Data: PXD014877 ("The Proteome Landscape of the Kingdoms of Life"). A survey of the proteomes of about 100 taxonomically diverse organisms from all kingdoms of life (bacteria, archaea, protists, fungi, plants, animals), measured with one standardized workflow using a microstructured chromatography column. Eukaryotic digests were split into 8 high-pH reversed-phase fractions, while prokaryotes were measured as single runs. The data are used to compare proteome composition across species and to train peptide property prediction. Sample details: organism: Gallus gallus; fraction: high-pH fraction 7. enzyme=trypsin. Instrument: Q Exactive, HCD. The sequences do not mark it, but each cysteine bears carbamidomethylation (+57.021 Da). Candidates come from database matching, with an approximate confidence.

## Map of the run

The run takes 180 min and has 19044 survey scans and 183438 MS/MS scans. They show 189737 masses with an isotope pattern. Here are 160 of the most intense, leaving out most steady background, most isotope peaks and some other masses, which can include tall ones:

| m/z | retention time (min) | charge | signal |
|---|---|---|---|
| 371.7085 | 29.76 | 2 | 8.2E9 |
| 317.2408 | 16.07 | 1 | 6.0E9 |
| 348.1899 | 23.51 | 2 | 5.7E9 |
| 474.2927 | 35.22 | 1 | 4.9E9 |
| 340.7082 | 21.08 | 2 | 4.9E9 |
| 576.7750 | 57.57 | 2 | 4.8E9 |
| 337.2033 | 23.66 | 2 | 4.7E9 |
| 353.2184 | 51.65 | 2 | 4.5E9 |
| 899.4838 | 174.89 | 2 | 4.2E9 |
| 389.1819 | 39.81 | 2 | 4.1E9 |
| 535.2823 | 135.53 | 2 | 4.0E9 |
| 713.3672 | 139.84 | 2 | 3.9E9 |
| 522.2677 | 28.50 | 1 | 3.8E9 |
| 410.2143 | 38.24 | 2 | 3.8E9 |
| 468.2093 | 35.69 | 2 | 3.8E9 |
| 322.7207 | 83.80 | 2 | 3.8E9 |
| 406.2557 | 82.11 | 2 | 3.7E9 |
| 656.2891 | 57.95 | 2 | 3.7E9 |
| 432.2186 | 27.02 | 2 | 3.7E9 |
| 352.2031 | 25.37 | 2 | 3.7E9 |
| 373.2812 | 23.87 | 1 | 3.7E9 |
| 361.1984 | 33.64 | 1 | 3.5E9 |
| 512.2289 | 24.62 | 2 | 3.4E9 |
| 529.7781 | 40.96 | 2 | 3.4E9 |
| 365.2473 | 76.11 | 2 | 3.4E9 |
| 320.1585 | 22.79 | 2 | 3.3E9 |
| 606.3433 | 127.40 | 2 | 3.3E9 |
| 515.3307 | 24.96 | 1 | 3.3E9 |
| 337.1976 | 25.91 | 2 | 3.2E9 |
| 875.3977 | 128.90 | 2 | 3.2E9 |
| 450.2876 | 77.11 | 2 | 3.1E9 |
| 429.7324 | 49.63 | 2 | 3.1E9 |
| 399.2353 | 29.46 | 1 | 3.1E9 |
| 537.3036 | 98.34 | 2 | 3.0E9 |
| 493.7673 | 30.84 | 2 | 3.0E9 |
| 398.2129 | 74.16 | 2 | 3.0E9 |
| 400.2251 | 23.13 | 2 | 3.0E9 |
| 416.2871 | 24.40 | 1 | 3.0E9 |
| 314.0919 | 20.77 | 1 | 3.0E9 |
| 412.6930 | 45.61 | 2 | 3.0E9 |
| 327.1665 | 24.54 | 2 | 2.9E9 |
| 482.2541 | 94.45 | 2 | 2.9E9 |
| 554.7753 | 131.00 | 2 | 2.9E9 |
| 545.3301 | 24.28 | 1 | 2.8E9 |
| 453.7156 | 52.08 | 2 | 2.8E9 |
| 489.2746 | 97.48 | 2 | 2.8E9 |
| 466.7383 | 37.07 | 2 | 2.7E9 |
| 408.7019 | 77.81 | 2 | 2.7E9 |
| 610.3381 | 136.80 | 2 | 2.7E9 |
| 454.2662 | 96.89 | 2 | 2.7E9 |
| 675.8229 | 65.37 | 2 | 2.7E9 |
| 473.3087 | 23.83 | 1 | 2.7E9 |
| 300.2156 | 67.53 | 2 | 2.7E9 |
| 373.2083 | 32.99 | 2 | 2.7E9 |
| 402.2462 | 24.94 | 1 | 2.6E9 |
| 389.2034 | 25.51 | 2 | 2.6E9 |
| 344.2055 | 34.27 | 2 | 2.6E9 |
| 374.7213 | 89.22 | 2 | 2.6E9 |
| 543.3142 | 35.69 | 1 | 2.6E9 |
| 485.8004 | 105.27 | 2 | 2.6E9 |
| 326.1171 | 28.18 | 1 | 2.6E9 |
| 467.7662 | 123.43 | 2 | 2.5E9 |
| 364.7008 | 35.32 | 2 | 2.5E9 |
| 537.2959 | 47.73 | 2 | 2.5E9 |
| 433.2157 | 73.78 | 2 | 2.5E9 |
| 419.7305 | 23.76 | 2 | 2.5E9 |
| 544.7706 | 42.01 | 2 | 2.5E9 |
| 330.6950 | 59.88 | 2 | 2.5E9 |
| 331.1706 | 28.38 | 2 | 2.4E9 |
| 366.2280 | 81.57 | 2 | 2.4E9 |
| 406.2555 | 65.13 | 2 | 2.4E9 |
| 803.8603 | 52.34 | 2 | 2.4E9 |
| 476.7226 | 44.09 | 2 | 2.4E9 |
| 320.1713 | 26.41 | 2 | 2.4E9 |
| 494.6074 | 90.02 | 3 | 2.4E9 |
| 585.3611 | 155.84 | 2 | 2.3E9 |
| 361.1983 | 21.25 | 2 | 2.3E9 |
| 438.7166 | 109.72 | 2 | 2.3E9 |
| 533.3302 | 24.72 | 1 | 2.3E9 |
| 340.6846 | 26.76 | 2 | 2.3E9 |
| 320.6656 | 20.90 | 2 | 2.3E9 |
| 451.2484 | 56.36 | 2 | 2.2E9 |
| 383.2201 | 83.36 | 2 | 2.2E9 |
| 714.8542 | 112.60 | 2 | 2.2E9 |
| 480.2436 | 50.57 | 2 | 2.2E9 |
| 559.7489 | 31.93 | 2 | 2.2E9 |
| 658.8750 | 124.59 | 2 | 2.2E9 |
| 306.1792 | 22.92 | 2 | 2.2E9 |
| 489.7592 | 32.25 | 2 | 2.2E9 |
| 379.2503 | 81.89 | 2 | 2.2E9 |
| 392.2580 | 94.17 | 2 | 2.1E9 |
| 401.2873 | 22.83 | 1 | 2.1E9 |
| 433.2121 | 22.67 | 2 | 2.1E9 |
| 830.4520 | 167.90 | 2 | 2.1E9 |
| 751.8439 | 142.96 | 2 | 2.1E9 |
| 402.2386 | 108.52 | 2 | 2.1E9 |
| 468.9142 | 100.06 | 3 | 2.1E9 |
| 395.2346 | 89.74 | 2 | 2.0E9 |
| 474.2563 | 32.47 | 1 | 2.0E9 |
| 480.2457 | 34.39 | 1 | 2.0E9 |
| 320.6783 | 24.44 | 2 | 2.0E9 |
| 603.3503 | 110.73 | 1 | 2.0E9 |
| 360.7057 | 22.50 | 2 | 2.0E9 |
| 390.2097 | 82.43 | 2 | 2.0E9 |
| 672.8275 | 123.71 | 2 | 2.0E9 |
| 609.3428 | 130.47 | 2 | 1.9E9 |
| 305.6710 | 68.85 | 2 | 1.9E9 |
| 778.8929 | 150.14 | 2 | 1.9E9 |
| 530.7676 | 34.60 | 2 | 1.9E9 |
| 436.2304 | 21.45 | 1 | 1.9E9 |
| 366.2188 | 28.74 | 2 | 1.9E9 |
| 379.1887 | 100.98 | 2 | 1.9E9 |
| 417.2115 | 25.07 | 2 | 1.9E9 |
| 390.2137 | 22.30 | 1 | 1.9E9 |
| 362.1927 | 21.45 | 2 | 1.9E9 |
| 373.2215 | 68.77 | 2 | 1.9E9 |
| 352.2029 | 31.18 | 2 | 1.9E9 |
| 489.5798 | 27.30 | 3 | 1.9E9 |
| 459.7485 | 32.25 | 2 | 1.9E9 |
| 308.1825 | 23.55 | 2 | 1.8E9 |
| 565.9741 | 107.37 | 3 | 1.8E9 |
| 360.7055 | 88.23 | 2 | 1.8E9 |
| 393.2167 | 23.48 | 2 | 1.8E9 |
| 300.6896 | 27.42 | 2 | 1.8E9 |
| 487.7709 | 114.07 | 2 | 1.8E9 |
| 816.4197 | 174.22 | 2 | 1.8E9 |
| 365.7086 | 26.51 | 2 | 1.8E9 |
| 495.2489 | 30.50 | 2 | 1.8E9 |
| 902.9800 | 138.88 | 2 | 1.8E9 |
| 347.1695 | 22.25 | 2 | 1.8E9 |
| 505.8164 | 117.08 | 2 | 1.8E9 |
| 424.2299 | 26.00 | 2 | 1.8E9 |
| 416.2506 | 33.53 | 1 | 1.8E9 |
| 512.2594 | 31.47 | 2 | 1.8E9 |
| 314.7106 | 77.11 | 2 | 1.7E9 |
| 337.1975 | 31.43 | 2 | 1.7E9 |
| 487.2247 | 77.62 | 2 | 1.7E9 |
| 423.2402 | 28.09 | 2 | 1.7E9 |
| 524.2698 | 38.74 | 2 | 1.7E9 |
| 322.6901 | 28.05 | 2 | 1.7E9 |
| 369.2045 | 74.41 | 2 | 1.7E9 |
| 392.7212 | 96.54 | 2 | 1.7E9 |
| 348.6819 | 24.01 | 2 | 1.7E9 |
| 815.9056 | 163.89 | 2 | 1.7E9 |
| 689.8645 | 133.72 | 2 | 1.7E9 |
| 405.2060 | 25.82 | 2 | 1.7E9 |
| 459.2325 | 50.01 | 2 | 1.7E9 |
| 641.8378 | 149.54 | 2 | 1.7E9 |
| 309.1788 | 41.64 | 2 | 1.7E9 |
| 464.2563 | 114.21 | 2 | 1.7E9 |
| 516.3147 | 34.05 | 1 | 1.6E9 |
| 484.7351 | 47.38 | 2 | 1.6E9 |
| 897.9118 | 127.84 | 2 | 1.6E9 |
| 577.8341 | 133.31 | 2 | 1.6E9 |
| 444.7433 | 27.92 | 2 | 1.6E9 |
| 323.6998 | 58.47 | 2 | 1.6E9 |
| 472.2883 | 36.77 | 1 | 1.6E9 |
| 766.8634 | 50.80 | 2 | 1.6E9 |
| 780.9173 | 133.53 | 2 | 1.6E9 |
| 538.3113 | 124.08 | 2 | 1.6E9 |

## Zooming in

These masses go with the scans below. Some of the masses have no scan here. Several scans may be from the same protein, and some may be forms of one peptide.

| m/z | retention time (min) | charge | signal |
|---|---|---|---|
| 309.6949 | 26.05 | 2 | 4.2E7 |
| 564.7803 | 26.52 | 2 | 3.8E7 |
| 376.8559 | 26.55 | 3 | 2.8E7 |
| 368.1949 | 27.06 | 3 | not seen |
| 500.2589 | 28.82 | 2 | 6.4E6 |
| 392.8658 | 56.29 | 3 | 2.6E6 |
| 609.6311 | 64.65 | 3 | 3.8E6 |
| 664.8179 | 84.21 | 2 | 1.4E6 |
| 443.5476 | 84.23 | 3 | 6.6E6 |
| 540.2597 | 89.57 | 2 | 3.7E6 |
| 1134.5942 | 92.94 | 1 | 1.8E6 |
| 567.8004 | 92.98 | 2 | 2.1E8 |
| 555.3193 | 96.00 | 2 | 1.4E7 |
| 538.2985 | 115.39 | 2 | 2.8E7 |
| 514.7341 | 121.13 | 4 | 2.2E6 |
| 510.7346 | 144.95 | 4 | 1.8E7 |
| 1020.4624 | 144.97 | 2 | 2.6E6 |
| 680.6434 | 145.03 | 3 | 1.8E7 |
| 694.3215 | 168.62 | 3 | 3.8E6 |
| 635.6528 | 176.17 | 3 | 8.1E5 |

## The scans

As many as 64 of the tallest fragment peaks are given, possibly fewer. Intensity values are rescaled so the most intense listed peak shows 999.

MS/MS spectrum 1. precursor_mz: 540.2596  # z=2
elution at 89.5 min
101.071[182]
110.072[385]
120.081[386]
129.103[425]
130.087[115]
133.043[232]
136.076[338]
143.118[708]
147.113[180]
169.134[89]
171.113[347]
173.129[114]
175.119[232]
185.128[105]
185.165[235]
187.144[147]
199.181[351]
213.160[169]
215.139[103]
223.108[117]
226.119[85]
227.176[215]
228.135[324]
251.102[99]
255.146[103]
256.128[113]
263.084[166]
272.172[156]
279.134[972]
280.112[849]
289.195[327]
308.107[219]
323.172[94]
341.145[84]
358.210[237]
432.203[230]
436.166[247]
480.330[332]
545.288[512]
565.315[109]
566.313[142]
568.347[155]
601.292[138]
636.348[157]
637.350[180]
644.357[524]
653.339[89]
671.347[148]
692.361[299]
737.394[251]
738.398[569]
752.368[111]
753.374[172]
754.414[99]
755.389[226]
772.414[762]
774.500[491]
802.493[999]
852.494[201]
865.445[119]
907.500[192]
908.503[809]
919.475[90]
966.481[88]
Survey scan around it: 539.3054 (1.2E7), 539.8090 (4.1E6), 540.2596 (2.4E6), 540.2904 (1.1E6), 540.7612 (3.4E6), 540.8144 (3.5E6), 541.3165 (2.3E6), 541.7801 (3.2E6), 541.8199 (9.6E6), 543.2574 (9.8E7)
Peak identities: 175.12: y1; 272.17: y2; 432.20: y3; 545.29: y4; 644.36: y5; 772.41: y6; 919.48: y7; 308.11: b2; 436.17: b3; 255.15: y2-NH3; 755.39: y6-NH3; 133.04: a1; 280.11: a2; 101.07: Imm-Q; 120.08: Imm-F
Peptide: CFQVLCPR (99%)
Source protein: Uncharacterized protein (LOC420374, A0A8V1AFN9)

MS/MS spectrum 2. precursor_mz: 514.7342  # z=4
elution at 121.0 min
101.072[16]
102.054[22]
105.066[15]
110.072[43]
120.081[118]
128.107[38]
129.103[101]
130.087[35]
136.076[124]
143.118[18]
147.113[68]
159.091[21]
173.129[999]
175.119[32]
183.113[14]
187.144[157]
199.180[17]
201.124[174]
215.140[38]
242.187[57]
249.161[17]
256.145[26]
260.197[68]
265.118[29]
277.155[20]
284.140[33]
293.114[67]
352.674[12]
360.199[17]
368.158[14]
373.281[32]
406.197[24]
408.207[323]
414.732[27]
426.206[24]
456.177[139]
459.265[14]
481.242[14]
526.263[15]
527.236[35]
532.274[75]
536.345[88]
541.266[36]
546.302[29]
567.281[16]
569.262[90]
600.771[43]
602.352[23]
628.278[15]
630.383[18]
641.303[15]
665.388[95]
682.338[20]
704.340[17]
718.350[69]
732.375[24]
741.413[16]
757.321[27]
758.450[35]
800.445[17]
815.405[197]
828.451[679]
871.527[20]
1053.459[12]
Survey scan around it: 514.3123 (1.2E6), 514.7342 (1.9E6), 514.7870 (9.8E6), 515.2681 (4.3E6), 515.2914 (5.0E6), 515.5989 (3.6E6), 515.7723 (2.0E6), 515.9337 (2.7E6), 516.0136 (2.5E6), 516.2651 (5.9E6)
Peak identities: 147.11: y1; 567.28: y5; 284.14: y5++; 704.34: y6; 352.67: y6++; 426.21: y7++; 1053.46: y9; 527.24: y9++; 600.77: y10++; 368.16: b3; 481.24: b4; 628.28: b5; 757.32: b6; 129.10: y1-H2O; 130.09: y1-NH3; 277.16: y2-NH3; 641.30: y11-H2O++; 102.05: Imm-E; 110.07: Imm-H; 120.08: Imm-F
Peptide: TEHLM[Oxidation]EVFSDFHESGFK (90%)
Source protein: R3H domain and coiled-coil containing 1 (R3HCC1, A0A8V0ZIZ7)

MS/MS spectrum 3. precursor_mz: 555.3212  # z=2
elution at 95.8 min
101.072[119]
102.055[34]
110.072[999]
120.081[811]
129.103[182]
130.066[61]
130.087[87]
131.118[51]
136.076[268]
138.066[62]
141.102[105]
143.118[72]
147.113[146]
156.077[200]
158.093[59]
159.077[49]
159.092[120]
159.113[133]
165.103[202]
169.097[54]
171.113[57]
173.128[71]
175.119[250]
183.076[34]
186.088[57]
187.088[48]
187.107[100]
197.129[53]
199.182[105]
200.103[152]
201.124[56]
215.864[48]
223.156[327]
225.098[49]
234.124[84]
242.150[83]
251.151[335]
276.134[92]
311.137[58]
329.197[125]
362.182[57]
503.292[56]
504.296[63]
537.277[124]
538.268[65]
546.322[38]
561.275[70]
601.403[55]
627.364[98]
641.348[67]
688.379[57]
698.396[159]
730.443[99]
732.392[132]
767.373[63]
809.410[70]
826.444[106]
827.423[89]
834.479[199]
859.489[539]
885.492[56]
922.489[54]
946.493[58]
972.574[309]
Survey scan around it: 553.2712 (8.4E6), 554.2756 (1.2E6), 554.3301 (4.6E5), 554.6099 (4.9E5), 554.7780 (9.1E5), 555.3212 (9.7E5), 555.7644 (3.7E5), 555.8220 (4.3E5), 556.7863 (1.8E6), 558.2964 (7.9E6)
Peak identities: 175.12: y1; 601.40: y5; 730.44: y6; 859.49: y7; 972.57: y8; 251.15: b2; 158.09: y1-NH3; 362.18: b3-H2O; 223.16: a2; 102.06: Imm-E; 110.07: Imm-H
Peptide: HLEELILSR (99%)
Source protein: NLR family CARD domain containing 5 (NLRC5, A0A8V0ZG98)

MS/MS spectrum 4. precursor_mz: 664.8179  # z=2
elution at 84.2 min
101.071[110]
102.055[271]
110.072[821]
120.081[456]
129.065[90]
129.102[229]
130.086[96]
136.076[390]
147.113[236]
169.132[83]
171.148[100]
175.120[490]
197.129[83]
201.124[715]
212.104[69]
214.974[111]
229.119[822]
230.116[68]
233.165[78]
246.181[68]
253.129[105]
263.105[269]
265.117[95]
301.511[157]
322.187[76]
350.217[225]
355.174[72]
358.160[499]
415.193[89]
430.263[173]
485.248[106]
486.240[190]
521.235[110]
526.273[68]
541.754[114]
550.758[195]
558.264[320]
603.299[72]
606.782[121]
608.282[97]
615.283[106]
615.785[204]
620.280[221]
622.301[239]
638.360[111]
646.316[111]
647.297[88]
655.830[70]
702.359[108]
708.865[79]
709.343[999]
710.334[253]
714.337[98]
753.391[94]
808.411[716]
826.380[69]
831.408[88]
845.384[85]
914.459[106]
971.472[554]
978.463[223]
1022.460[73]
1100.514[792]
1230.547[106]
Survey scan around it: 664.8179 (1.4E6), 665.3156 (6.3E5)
Peak identities: 175.12: y1; 322.19: y2; 485.25: y3; 622.30: y4; 709.34: y5; 355.17: y5++; 808.41: y6; 971.47: y7; 486.24: y7++; 1100.51: y8; 550.76: y8++; 615.28: y9++; 229.12: b2; 358.16: b3; 541.75: y8-H2O++; 826.38: b7-H2O; 201.12: a2; 102.06: Imm-E; 110.07: Imm-H; 120.08: Imm-F; 136.08: Imm-Y
Peptide: VEEYVSHYFR (99%)
Source protein: NLR family CARD domain containing 5 (NLRC5, A0A8V0ZG98)

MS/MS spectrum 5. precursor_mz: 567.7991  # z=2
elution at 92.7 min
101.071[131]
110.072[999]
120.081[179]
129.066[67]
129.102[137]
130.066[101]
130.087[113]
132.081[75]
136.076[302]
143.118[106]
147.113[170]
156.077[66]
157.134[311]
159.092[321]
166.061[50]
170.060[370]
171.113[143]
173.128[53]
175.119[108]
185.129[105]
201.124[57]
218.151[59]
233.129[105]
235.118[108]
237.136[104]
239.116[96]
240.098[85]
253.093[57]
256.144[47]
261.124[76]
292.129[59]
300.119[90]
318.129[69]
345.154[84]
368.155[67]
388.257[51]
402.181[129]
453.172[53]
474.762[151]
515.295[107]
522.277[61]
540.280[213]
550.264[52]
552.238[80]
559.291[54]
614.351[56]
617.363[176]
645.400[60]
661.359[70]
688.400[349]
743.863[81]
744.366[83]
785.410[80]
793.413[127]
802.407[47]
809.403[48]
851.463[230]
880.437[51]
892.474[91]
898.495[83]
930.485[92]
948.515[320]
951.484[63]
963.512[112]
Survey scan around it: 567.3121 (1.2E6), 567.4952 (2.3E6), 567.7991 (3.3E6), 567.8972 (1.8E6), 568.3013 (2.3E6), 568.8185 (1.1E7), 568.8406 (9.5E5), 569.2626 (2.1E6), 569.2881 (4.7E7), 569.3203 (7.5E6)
Peak identities: 147.11: y1; 388.26: y4; 617.36: y7; 688.40: y8; 851.46: y9; 948.52: y10; 474.76: y10++; 129.10: y1-H2O; 130.09: y1-NH3; 256.14: a2; 559.29: parent-NH3++; 292.13: int(YAG); 136.08: Imm-Y; 159.09: Imm-W
Peptide: WPYAGTAGAIK (99%)
Source protein: DJ-1/PfpI domain-containing protein (RCJMB04_2m19, Q5ZM94)

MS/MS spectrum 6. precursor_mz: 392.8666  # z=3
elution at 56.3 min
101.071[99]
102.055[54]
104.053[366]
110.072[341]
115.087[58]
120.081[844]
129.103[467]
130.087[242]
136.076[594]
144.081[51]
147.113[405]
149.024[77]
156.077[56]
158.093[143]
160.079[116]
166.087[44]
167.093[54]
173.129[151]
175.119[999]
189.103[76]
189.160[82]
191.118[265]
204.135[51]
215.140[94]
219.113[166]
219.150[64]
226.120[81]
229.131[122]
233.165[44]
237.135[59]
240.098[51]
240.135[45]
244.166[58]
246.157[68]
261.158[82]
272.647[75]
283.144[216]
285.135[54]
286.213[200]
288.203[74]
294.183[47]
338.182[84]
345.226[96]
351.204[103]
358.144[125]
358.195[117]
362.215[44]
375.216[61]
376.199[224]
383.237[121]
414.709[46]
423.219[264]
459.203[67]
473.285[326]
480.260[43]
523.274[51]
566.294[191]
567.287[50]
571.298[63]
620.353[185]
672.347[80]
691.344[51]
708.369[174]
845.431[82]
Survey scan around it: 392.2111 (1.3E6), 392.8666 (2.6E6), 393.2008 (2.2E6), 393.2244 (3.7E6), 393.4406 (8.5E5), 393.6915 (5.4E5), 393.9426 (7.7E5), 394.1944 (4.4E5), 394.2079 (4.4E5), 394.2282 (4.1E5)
Peak identities: 147.11: y1; 261.16: y2; 708.37: y6; 845.43: y7; 423.22: y7++; 523.27: y9++; 129.10: y1-H2O; 130.09: y1-NH3; 691.34: y6-NH3; 414.71: y7-NH3++; 338.18: int(TVH); 101.07: Imm-Q; 104.05: Imm-M; 110.07: Imm-H; 120.08: Imm-F
Peptide: MTVHFQTANK (99%)
Source protein: Biliverdin reductase A (BLVRA, A0A8V0XZU6)

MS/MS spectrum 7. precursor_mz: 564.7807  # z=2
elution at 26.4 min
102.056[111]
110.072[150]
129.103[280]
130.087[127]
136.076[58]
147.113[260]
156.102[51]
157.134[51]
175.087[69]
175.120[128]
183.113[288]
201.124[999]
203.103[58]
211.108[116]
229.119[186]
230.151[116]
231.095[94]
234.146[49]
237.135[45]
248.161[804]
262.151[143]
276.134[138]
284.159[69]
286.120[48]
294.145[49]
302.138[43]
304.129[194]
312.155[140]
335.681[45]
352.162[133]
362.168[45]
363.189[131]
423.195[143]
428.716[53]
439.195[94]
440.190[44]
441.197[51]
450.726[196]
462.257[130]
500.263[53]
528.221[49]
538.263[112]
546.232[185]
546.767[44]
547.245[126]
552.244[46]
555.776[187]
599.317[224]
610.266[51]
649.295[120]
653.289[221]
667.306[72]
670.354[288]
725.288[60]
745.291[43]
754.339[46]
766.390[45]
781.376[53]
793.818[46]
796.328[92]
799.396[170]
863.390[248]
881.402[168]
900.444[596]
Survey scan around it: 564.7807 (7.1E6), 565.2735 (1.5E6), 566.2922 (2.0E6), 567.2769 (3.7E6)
Peak identities: 147.11: y1; 248.16: y2; 363.19: y3; 462.26: y4; 599.32: y5; 670.35: y6; 335.68: y6++; 799.40: y7; 900.44: y8; 450.73: y8++; 500.26: y9++; 229.12: b2; 667.31: b6; 881.40: b8; 129.10: y1-H2O; 130.09: y1-NH3; 230.15: y2-H2O; 211.11: b2-H2O; 312.16: b3-H2O; 649.30: b6-H2O; 863.39: b8-H2O; 102.06: a1; 201.12: a2; 555.78: parent-H2O++; 237.14: int(HV); 302.14: int(TEA); 352.16: int(HVD); 439.20: int(TEAH); 110.07: Imm-H
Peptide: EVTEAHVDTK (99%)
Source protein: DJ-1/PfpI domain-containing protein (RCJMB04_2m19, Q5ZM94)

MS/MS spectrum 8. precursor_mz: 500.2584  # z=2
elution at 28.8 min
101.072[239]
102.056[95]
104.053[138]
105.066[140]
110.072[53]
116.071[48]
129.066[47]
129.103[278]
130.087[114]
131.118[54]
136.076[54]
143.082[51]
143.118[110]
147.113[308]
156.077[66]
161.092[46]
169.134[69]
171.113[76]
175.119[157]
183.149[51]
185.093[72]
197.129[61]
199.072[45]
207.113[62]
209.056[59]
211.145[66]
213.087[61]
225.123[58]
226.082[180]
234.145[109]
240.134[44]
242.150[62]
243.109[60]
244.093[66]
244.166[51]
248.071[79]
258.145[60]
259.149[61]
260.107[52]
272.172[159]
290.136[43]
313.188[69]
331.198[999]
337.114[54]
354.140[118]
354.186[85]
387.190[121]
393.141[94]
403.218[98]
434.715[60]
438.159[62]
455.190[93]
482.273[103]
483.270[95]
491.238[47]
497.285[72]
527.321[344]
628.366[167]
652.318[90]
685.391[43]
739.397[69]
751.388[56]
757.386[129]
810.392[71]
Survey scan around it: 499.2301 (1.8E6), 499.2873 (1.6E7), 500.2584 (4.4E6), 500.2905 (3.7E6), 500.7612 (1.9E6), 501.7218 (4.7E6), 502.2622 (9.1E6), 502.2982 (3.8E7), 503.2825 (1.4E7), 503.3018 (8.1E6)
Peak identities: 147.11: y1; 234.15: y2; 331.20: y3; 527.32: y5; 628.37: y6; 244.09: b2; 129.10: y1-H2O; 130.09: y1-NH3; 313.19: y3-H2O; 739.40: y7-NH3; 226.08: b2-H2O; 354.14: b3-H2O; 455.19: b4-H2O; 102.06: a1; 101.07: Imm-Q
Peptide: ENQTPVPSK (99%)
Source protein: NLR family CARD domain containing 5 (NLRC5, A0A8V0ZG98)

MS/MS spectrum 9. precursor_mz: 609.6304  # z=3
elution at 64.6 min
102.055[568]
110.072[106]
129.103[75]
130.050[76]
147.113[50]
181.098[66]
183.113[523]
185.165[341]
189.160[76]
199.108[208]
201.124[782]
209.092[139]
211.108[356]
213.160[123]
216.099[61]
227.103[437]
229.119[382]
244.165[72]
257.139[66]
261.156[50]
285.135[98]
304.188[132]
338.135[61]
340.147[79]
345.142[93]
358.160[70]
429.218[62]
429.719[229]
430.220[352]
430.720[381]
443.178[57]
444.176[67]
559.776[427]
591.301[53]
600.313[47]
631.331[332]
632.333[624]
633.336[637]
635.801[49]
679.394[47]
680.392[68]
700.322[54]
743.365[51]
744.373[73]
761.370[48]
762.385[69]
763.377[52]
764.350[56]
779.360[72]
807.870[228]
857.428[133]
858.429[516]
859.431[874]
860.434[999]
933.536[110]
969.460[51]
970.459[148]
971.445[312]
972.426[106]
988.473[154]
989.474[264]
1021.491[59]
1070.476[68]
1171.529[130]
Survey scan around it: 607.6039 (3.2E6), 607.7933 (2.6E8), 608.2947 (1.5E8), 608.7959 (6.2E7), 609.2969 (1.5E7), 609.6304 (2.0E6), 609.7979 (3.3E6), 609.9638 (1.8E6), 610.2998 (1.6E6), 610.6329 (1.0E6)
Peak identities: 147.11: y1; 261.16: y3; 1070.48: y10; 1171.53: y11; 635.80: y12++; 700.32: y13++; 764.35: y15++; 807.87: y16++; 213.16: b2; 129.10: y1-H2O; 185.17: a2; 102.06: Imm-E; 110.07: Imm-H
Peptide: VLSGAEVTVGHEEEEGGK (90%)
Source protein: DJ-1/PfpI domain-containing protein (RCJMB04_2m19, Q5ZM94)

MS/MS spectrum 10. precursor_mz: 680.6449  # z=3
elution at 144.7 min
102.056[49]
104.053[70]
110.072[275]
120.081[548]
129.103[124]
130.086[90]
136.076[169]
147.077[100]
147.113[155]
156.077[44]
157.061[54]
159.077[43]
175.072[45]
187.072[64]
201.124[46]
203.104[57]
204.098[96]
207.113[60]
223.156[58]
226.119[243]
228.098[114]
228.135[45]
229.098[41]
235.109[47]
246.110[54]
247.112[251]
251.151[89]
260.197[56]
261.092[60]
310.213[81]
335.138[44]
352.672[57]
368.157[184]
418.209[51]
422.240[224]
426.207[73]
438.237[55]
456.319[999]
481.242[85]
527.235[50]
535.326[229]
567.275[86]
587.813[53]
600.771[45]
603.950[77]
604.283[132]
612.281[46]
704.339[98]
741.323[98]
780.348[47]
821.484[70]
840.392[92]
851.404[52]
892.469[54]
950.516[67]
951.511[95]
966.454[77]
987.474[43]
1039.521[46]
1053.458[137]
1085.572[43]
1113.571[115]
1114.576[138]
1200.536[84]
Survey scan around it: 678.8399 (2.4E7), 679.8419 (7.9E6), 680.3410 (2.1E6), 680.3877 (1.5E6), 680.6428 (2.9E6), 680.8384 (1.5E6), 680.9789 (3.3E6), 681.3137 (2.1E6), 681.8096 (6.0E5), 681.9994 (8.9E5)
Relative to scan 2, this peptide measures about 15.99 Da lighter. The peaks in common include scan 2's y1, y5, y6, y6++, y7++, y9, y9++ and y10++. Moved by the same mass: that scan's b5 to 612.28, b6 to 741.32.
Peak identities: 147.11: y1; 438.24: y4; 567.28: y5; 704.34: y6; 352.67: y6++; 851.40: y7; 426.21: y7++; 1053.46: y9; 527.24: y9++; 1200.54: y10; 600.77: y10++; 780.35: y13++; 603.95: y15+++; 368.16: b3; 481.24: b4; 612.28: b5; 741.32: b6; 840.39: b7; 987.47: b8; 129.10: y1-H2O; 130.09: y1-NH3; 203.10: a2; 102.06: Imm-E; 104.05: Imm-M; 110.07: Imm-H; 120.08: Imm-F; 604.28: y15+++ iso1
Peptide: TEHLMEVFSDFHESGFK (99%)
Source protein: R3H domain and coiled-coil containing 1 (R3HCC1, A0A8V0ZIZ7)

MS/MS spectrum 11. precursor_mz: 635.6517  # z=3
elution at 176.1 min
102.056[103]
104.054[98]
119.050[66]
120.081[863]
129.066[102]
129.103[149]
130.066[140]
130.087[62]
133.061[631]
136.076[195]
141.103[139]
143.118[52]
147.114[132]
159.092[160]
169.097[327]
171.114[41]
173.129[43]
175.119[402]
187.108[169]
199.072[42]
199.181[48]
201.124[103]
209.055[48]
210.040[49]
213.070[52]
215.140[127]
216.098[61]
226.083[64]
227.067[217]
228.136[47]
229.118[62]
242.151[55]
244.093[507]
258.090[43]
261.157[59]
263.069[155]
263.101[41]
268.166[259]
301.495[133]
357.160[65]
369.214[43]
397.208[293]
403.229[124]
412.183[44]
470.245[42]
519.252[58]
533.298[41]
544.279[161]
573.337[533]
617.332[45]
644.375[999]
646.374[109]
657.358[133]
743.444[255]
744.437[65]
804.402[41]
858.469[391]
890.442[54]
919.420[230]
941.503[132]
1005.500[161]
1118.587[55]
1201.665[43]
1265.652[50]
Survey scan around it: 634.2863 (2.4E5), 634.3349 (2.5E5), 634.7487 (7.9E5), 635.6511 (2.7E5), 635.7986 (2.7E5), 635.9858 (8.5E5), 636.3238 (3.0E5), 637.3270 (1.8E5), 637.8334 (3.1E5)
Peak identities: 175.12: y1; 403.23: y3; 573.34: y5; 644.38: y6; 743.44: y7; 858.47: y8; 1005.50: y9; 1118.59: y10; 1265.65: y11; 244.09: b2; 412.18: b4; 941.50: y9-CH4SO; 1201.67: y11-CH4SO; 226.08: b2-H2O; 227.07: b2-NH3; 216.10: a2; 129.07: int(AG); 141.10: int(PA-CO); 143.12: int(AV-CO); 169.10: int(PA); 171.11: int(AV); 201.12: int(VE-CO); 228.14: int(VAG); 229.12: int(VE); 242.15: int(AGI); 263.07: int(M[Oxidation]D); 268.17: int(PAV); 397.21: int(PAVE); 544.28: int(PAVEF); 657.36: int(PAVEFL); 102.06: Imm-E; 104.05: Imm-M; 120.08: Imm-F
Peptide: DQPAVEFLM[Oxidation]DVAGILDR (99%)
Source protein: Uncharacterized protein (LOC420374, A0A8V1AFN9)

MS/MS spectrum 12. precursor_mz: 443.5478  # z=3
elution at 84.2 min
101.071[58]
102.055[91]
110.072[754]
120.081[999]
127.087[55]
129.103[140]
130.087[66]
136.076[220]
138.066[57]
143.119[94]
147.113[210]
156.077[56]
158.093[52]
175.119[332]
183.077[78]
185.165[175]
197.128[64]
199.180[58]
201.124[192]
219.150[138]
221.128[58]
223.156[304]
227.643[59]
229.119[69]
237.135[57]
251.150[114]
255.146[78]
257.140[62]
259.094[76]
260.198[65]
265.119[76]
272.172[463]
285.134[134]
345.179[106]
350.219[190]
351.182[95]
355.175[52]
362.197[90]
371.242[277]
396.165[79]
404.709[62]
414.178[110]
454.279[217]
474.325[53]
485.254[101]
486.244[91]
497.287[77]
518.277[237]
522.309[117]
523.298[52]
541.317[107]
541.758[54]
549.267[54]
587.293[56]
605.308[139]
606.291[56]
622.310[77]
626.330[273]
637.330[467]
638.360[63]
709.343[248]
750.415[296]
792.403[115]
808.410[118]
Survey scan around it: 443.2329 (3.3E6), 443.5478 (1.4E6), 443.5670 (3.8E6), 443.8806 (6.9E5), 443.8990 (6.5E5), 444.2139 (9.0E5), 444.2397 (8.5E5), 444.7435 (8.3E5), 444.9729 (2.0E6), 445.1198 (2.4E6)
The same neutral mass as scan 4, in a different charge state and at about the same time. The peaks in common include scan 4's b2, y1, y3, y4, y5, y5++, y6 and y7++.
Peak identities: 175.12: y1; 485.25: y3; 622.31: y4; 709.34: y5; 355.18: y5++; 808.41: y6; 404.71: y6++; 486.24: y7++; 229.12: b2; 158.09: y1-NH3; 541.76: y8-H2O++; 201.12: a2; 102.06: Imm-E; 110.07: Imm-H; 120.08: Imm-F; 136.08: Imm-Y
Peptide: VEEYVSHYFR (99%)
Source protein: NLR family CARD domain containing 5 (NLRC5, A0A8V0ZG98)

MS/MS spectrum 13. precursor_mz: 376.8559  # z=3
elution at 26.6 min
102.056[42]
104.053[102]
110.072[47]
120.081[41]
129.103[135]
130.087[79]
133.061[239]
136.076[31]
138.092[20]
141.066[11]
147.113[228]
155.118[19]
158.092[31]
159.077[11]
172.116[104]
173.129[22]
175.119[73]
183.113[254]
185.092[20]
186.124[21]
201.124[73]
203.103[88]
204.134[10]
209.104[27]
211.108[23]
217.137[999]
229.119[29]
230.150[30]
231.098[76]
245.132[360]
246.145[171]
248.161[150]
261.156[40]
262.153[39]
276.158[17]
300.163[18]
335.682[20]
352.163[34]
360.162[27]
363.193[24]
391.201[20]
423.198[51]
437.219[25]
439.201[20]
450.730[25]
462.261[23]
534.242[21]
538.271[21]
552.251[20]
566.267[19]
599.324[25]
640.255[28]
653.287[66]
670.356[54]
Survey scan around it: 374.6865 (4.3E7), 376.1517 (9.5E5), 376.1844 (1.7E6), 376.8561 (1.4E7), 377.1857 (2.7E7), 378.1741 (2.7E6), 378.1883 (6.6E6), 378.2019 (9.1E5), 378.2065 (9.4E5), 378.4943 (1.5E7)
The same neutral mass as scan 7, in a different charge state and at about the same time. Recurring here: that scan's y1, y2, y3, y4, y5, y6, y6++ and y8++.
Peak identities: 147.11: y1; 248.16: y2; 363.19: y3; 462.26: y4; 599.32: y5; 300.16: y5++; 670.36: y6; 335.68: y6++; 450.73: y8++; 229.12: b2; 129.10: y1-H2O; 130.09: y1-NH3; 230.15: y2-H2O; 391.20: y7-H2O++; 211.11: b2-H2O; 102.06: a1; 201.12: a2; 352.16: int(HVD); 437.22: int(EAHV); 110.07: Imm-H
Peptide: EVTEAHVDTK (99%)
Source protein: DJ-1/PfpI domain-containing protein (RCJMB04_2m19, Q5ZM94)

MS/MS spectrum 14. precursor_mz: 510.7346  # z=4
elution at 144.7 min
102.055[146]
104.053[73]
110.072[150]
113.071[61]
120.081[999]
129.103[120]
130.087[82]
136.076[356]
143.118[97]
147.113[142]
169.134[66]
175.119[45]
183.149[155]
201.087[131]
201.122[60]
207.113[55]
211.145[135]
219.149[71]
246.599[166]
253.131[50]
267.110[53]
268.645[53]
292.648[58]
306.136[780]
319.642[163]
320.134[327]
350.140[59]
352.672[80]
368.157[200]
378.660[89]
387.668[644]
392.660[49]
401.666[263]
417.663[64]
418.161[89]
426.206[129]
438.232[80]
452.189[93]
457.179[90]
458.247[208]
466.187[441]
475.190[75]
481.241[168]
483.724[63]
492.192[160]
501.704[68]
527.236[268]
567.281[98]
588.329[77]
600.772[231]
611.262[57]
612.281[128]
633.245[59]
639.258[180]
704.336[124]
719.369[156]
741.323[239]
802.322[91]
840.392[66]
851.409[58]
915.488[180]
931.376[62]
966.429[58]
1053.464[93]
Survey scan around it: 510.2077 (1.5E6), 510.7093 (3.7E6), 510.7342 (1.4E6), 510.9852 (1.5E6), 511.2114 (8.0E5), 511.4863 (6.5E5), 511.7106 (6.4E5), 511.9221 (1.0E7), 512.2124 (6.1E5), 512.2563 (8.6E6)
The same neutral mass as scan 10, in a different charge state and at about the same time. Shared peaks include scan 10's y5, y6, y6++, y7, y7++, y9, y9++ and y10++.
Peak identities: 147.11: y1; 438.23: y4; 567.28: y5; 704.34: y6; 352.67: y6++; 851.41: y7; 426.21: y7++; 966.43: y8; 483.72: y8++; 1053.46: y9; 527.24: y9++; 600.77: y10++; 368.16: b3; 481.24: b4; 612.28: b5; 741.32: b6; 840.39: b7; 129.10: y1-H2O; 130.09: y1-NH3; 102.06: Imm-E; 104.05: Imm-M; 110.07: Imm-H; 120.08: Imm-F
Peptide: TEHLMEVFSDFHESGFK (99%)
Source protein: R3H domain and coiled-coil containing 1 (R3HCC1, A0A8V0ZIZ7)

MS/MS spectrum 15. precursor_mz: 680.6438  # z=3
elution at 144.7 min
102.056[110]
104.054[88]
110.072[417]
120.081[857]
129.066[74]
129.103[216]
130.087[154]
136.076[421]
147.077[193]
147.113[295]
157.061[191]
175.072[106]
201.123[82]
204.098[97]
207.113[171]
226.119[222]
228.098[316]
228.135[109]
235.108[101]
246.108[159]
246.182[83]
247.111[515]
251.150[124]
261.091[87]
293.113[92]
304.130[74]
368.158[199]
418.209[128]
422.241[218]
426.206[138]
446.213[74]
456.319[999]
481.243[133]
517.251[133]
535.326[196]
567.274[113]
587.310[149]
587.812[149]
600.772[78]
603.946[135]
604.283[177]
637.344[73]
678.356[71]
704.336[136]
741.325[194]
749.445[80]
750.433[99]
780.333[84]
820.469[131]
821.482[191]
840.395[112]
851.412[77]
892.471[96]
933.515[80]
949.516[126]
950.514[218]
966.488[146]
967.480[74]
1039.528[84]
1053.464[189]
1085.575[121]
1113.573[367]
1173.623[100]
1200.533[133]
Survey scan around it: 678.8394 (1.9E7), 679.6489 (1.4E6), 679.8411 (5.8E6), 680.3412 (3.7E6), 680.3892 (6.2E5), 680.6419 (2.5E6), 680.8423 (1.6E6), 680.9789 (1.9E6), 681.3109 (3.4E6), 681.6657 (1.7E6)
The same neutral mass as scan 14, at another charge and at about the same time. The peaks in common include scan 14's b7, y1, y5, y6, y7, y7++, y9 and y10++.
Peak identities: 147.11: y1; 567.27: y5; 704.34: y6; 851.41: y7; 426.21: y7++; 1053.46: y9; 1200.53: y10; 600.77: y10++; 603.95: y15+++; 368.16: b3; 481.24: b4; 741.33: b6; 840.40: b7; 129.10: y1-H2O; 130.09: y1-NH3; 102.06: Imm-E; 104.05: Imm-M; 110.07: Imm-H; 120.08: Imm-F; 604.28: y15+++ iso1
Peptide: TEHLMEVFSDFHESGFK (99%)
Source protein: R3H domain and coiled-coil containing 1 (R3HCC1, A0A8V0ZIZ7)

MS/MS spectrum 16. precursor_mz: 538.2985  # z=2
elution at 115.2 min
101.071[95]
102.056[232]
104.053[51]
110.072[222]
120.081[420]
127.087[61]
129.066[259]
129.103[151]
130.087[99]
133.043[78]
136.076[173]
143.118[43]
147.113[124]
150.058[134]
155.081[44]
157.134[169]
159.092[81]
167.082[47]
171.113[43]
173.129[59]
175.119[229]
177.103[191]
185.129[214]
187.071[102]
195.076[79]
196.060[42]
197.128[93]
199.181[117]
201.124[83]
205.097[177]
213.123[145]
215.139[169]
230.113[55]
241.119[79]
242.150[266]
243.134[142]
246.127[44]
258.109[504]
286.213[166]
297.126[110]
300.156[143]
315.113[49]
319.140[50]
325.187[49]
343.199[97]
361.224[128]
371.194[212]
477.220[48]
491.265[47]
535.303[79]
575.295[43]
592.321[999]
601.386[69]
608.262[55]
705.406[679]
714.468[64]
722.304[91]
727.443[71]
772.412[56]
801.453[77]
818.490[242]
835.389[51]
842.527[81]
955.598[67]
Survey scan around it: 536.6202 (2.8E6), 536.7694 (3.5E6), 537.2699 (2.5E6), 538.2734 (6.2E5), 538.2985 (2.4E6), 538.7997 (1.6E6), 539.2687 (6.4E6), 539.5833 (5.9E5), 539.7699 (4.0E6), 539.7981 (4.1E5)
Peak identities: 175.12: y1; 535.30: y4; 592.32: y5; 705.41: y6; 818.49: y7; 129.07: b2; 258.11: b3; 371.19: b4; 575.30: y5-NH3; 101.07: a2; 230.11: a3; 343.20: a4; 143.12: int(IG-CO); 171.11: int(IG); 187.07: int(GE); 215.14: int(EL-CO); 243.13: int(EL); 300.16: int(GEL); 319.14: int(GNF); 102.06: Imm-E; 120.08: Imm-F
Peptide: AGELIGNFVR (99%)
Source protein: Phosducin-like protein (Pdcl, Q9DBX2, Mus musculus)

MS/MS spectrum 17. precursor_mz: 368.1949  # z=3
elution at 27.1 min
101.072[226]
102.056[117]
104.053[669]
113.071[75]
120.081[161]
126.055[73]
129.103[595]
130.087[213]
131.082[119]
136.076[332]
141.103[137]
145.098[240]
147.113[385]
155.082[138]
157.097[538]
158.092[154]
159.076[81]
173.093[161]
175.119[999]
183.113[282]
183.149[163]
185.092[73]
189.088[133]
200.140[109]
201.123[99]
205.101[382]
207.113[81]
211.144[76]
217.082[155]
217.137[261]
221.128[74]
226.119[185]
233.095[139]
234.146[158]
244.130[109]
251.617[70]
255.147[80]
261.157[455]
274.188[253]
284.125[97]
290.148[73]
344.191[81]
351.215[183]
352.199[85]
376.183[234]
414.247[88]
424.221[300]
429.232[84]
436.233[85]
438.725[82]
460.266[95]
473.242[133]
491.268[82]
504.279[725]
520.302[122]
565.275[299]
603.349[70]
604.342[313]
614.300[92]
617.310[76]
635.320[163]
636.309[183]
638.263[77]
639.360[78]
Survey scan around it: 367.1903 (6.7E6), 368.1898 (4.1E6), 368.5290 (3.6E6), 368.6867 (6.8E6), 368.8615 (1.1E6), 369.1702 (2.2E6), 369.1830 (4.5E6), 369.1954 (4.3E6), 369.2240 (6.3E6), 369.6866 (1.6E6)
Peak identities: nothing assigned
Peptide: unknown

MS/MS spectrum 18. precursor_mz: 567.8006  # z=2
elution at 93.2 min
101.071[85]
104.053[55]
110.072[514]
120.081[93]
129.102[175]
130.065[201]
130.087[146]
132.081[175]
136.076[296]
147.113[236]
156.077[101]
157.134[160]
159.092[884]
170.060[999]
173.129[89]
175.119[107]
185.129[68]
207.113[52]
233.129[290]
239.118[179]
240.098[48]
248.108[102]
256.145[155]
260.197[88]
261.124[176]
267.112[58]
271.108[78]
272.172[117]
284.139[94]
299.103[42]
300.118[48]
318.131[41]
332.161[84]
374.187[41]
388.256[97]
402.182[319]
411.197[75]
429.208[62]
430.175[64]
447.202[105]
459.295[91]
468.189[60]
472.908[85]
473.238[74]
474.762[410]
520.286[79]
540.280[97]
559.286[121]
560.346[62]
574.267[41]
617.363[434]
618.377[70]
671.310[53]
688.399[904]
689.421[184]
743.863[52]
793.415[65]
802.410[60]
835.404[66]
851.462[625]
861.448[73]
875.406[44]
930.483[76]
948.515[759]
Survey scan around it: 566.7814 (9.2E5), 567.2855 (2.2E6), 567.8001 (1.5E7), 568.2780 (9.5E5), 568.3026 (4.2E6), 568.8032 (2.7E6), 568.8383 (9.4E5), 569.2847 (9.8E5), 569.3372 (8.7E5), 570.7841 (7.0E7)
Same precursor as scan 5. The peaks in common include that scan's y1, y4, y7, y8, y9, y10 and y10++.
Peak identities: 147.11: y1; 260.20: y2; 388.26: y4; 459.30: y5; 560.35: y6; 617.36: y7; 688.40: y8; 851.46: y9; 948.52: y10; 474.76: y10++; 284.14: b2; 447.20: b3; 875.41: b9; 129.10: y1-H2O; 130.09: y1-NH3; 256.15: a2; 559.29: parent-NH3++; 157.13: int(AI-CO); 185.13: int(AI); 233.13: int(PY-CO); 261.12: int(PY); 332.16: int(PYA); 136.08: Imm-Y; 159.09: Imm-W
Peptide: WPYAGTAGAIK (99%)
Source protein: DJ-1/PfpI domain-containing protein (RCJMB04_2m19, Q5ZM94)

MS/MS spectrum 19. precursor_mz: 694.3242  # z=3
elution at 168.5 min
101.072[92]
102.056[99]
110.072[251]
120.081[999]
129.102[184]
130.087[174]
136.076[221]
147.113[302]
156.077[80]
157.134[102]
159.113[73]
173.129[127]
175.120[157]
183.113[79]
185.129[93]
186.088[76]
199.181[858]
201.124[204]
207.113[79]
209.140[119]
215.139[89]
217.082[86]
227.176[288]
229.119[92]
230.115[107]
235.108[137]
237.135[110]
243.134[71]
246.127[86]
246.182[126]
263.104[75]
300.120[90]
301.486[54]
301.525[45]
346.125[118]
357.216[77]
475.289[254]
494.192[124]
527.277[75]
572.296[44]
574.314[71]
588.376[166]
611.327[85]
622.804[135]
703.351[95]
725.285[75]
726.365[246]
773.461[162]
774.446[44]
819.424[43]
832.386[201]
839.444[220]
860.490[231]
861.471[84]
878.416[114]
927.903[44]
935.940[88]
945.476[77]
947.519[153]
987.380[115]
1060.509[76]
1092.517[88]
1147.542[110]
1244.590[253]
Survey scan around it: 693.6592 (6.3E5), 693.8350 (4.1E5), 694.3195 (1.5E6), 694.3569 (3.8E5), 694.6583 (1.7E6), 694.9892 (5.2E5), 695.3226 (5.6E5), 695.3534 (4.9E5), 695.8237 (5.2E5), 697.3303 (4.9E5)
Peak identities: nothing assigned
Peptide: not identified
Some peaks fit a peptide that may have been co-isolated: HVINFDLPSDIEEYVHR [z=3] - 175.12: y1; 237.14: b2; 611.33: b5; 703.35: y5; 839.44: b7; 945.48: y7; 1060.51: y8; 1147.54: y9; 1244.59: y10

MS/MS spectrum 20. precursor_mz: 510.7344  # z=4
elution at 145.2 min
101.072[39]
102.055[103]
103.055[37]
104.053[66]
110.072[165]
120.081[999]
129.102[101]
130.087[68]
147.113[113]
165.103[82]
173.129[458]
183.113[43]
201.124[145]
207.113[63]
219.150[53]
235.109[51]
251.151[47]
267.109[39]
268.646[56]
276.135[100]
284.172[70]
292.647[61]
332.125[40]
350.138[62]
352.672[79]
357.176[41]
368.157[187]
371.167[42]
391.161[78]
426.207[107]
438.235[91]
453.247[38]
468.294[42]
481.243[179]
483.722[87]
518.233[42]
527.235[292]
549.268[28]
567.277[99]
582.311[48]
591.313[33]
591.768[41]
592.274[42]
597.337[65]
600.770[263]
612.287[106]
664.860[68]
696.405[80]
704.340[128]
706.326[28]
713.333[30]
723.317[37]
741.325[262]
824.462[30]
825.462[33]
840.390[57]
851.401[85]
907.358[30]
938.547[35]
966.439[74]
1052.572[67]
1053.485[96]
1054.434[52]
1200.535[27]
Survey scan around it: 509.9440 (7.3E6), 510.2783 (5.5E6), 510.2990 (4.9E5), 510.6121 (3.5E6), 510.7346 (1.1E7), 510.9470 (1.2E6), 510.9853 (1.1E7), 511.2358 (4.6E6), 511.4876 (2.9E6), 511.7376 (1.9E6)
Same precursor as scan 14. Recurring here: that scan's y6, y6++, y7, y7++, y8, y8++, y9++ and y10++.
Peak identities: 147.11: y1; 438.24: y4; 567.28: y5; 704.34: y6; 352.67: y6++; 851.40: y7; 426.21: y7++; 966.44: y8; 483.72: y8++; 527.24: y9++; 1200.54: y10; 600.77: y10++; 368.16: b3; 481.24: b4; 612.29: b5; 741.33: b6; 371.17: b6++; 840.39: b7; 129.10: y1-H2O; 130.09: y1-NH3; 549.27: y5-H2O; 518.23: y9-H2O++; 591.77: y10-H2O++; 723.32: b6-H2O; 453.25: a4; 713.33: a6; 207.11: int(FS-CO); 235.11: int(FS); 251.15: int(HL); 267.11: int(EH); 102.06: Imm-E; 104.05: Imm-M; 110.07: Imm-H; 120.08: Imm-F; 592.27: y10-H2O++ iso1
Peptide: TEHLMEVFSDFHESGFK (99%)
Source protein: R3H domain and coiled-coil containing 1 (R3HCC1, A0A8V0ZIZ7)

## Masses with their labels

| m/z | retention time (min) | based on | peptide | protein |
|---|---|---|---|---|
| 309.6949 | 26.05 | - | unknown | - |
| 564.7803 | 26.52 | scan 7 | EVTEAHVDTK | DJ-1/PfpI domain-containing protein (Q5ZM94) |
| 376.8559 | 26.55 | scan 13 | EVTEAHVDTK | DJ-1/PfpI domain-containing protein (Q5ZM94) |
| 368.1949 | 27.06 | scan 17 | unknown | - |
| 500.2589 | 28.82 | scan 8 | ENQTPVPSK | NLRC5 |
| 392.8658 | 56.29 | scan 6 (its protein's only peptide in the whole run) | MTVHFQTANK | BLVRA (rests on one peptide) |
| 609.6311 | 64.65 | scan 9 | VLSGAEVTVGHEEEEGGK | DJ-1/PfpI domain-containing protein (Q5ZM94) |
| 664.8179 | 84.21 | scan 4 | VEEYVSHYFR | NLRC5 |
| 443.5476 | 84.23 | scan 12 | VEEYVSHYFR | NLRC5 |
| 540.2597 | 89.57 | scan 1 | CFQVLCPR | Uncharacterized protein (A0A8V1AFN9) |
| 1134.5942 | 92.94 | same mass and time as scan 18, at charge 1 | WPYAGTAGAIK | DJ-1/PfpI domain-containing protein (Q5ZM94) |
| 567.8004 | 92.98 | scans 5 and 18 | WPYAGTAGAIK | DJ-1/PfpI domain-containing protein (Q5ZM94) |
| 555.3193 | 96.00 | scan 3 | HLEELILSR | NLRC5 |
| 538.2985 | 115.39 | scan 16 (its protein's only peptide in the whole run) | AGELIGNFVR | Pdcl (rests on one peptide) |
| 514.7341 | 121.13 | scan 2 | TEHLM[Oxidation]EVFSDFHESGFK | R3HCC1 |
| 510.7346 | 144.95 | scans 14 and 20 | TEHLMEVFSDFHESGFK | R3HCC1 |
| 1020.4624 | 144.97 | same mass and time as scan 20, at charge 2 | TEHLMEVFSDFHESGFK | R3HCC1 |
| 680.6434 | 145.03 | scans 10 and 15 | TEHLMEVFSDFHESGFK | R3HCC1 |
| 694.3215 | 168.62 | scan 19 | unknown | - |
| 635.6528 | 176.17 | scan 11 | DQPAVEFLM[Oxidation]DVAGILDR | Uncharacterized protein (A0A8V1AFN9) |

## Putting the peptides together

- Scans 1 and 11: 2 peptides of Uncharacterized protein (LOC420374, A0A8V1AFN9). These scans cover residues 110-117 and 445-461 of its 680 residues.
- Scans 3, 4, 8 and 12: 3 peptides of NLR family CARD domain containing 5 (NLRC5, A0A8V0ZG98). These scans cover residues 401-410, 1008-1016 and 1663-1671 of its 1862 residues.
- Scans 5, 7, 9, 13 and 18: 3 peptides of DJ-1/PfpI domain-containing protein (RCJMB04_2m19, Q5ZM94). These scans cover residues 177-205 and 215-224 of its 259 residues.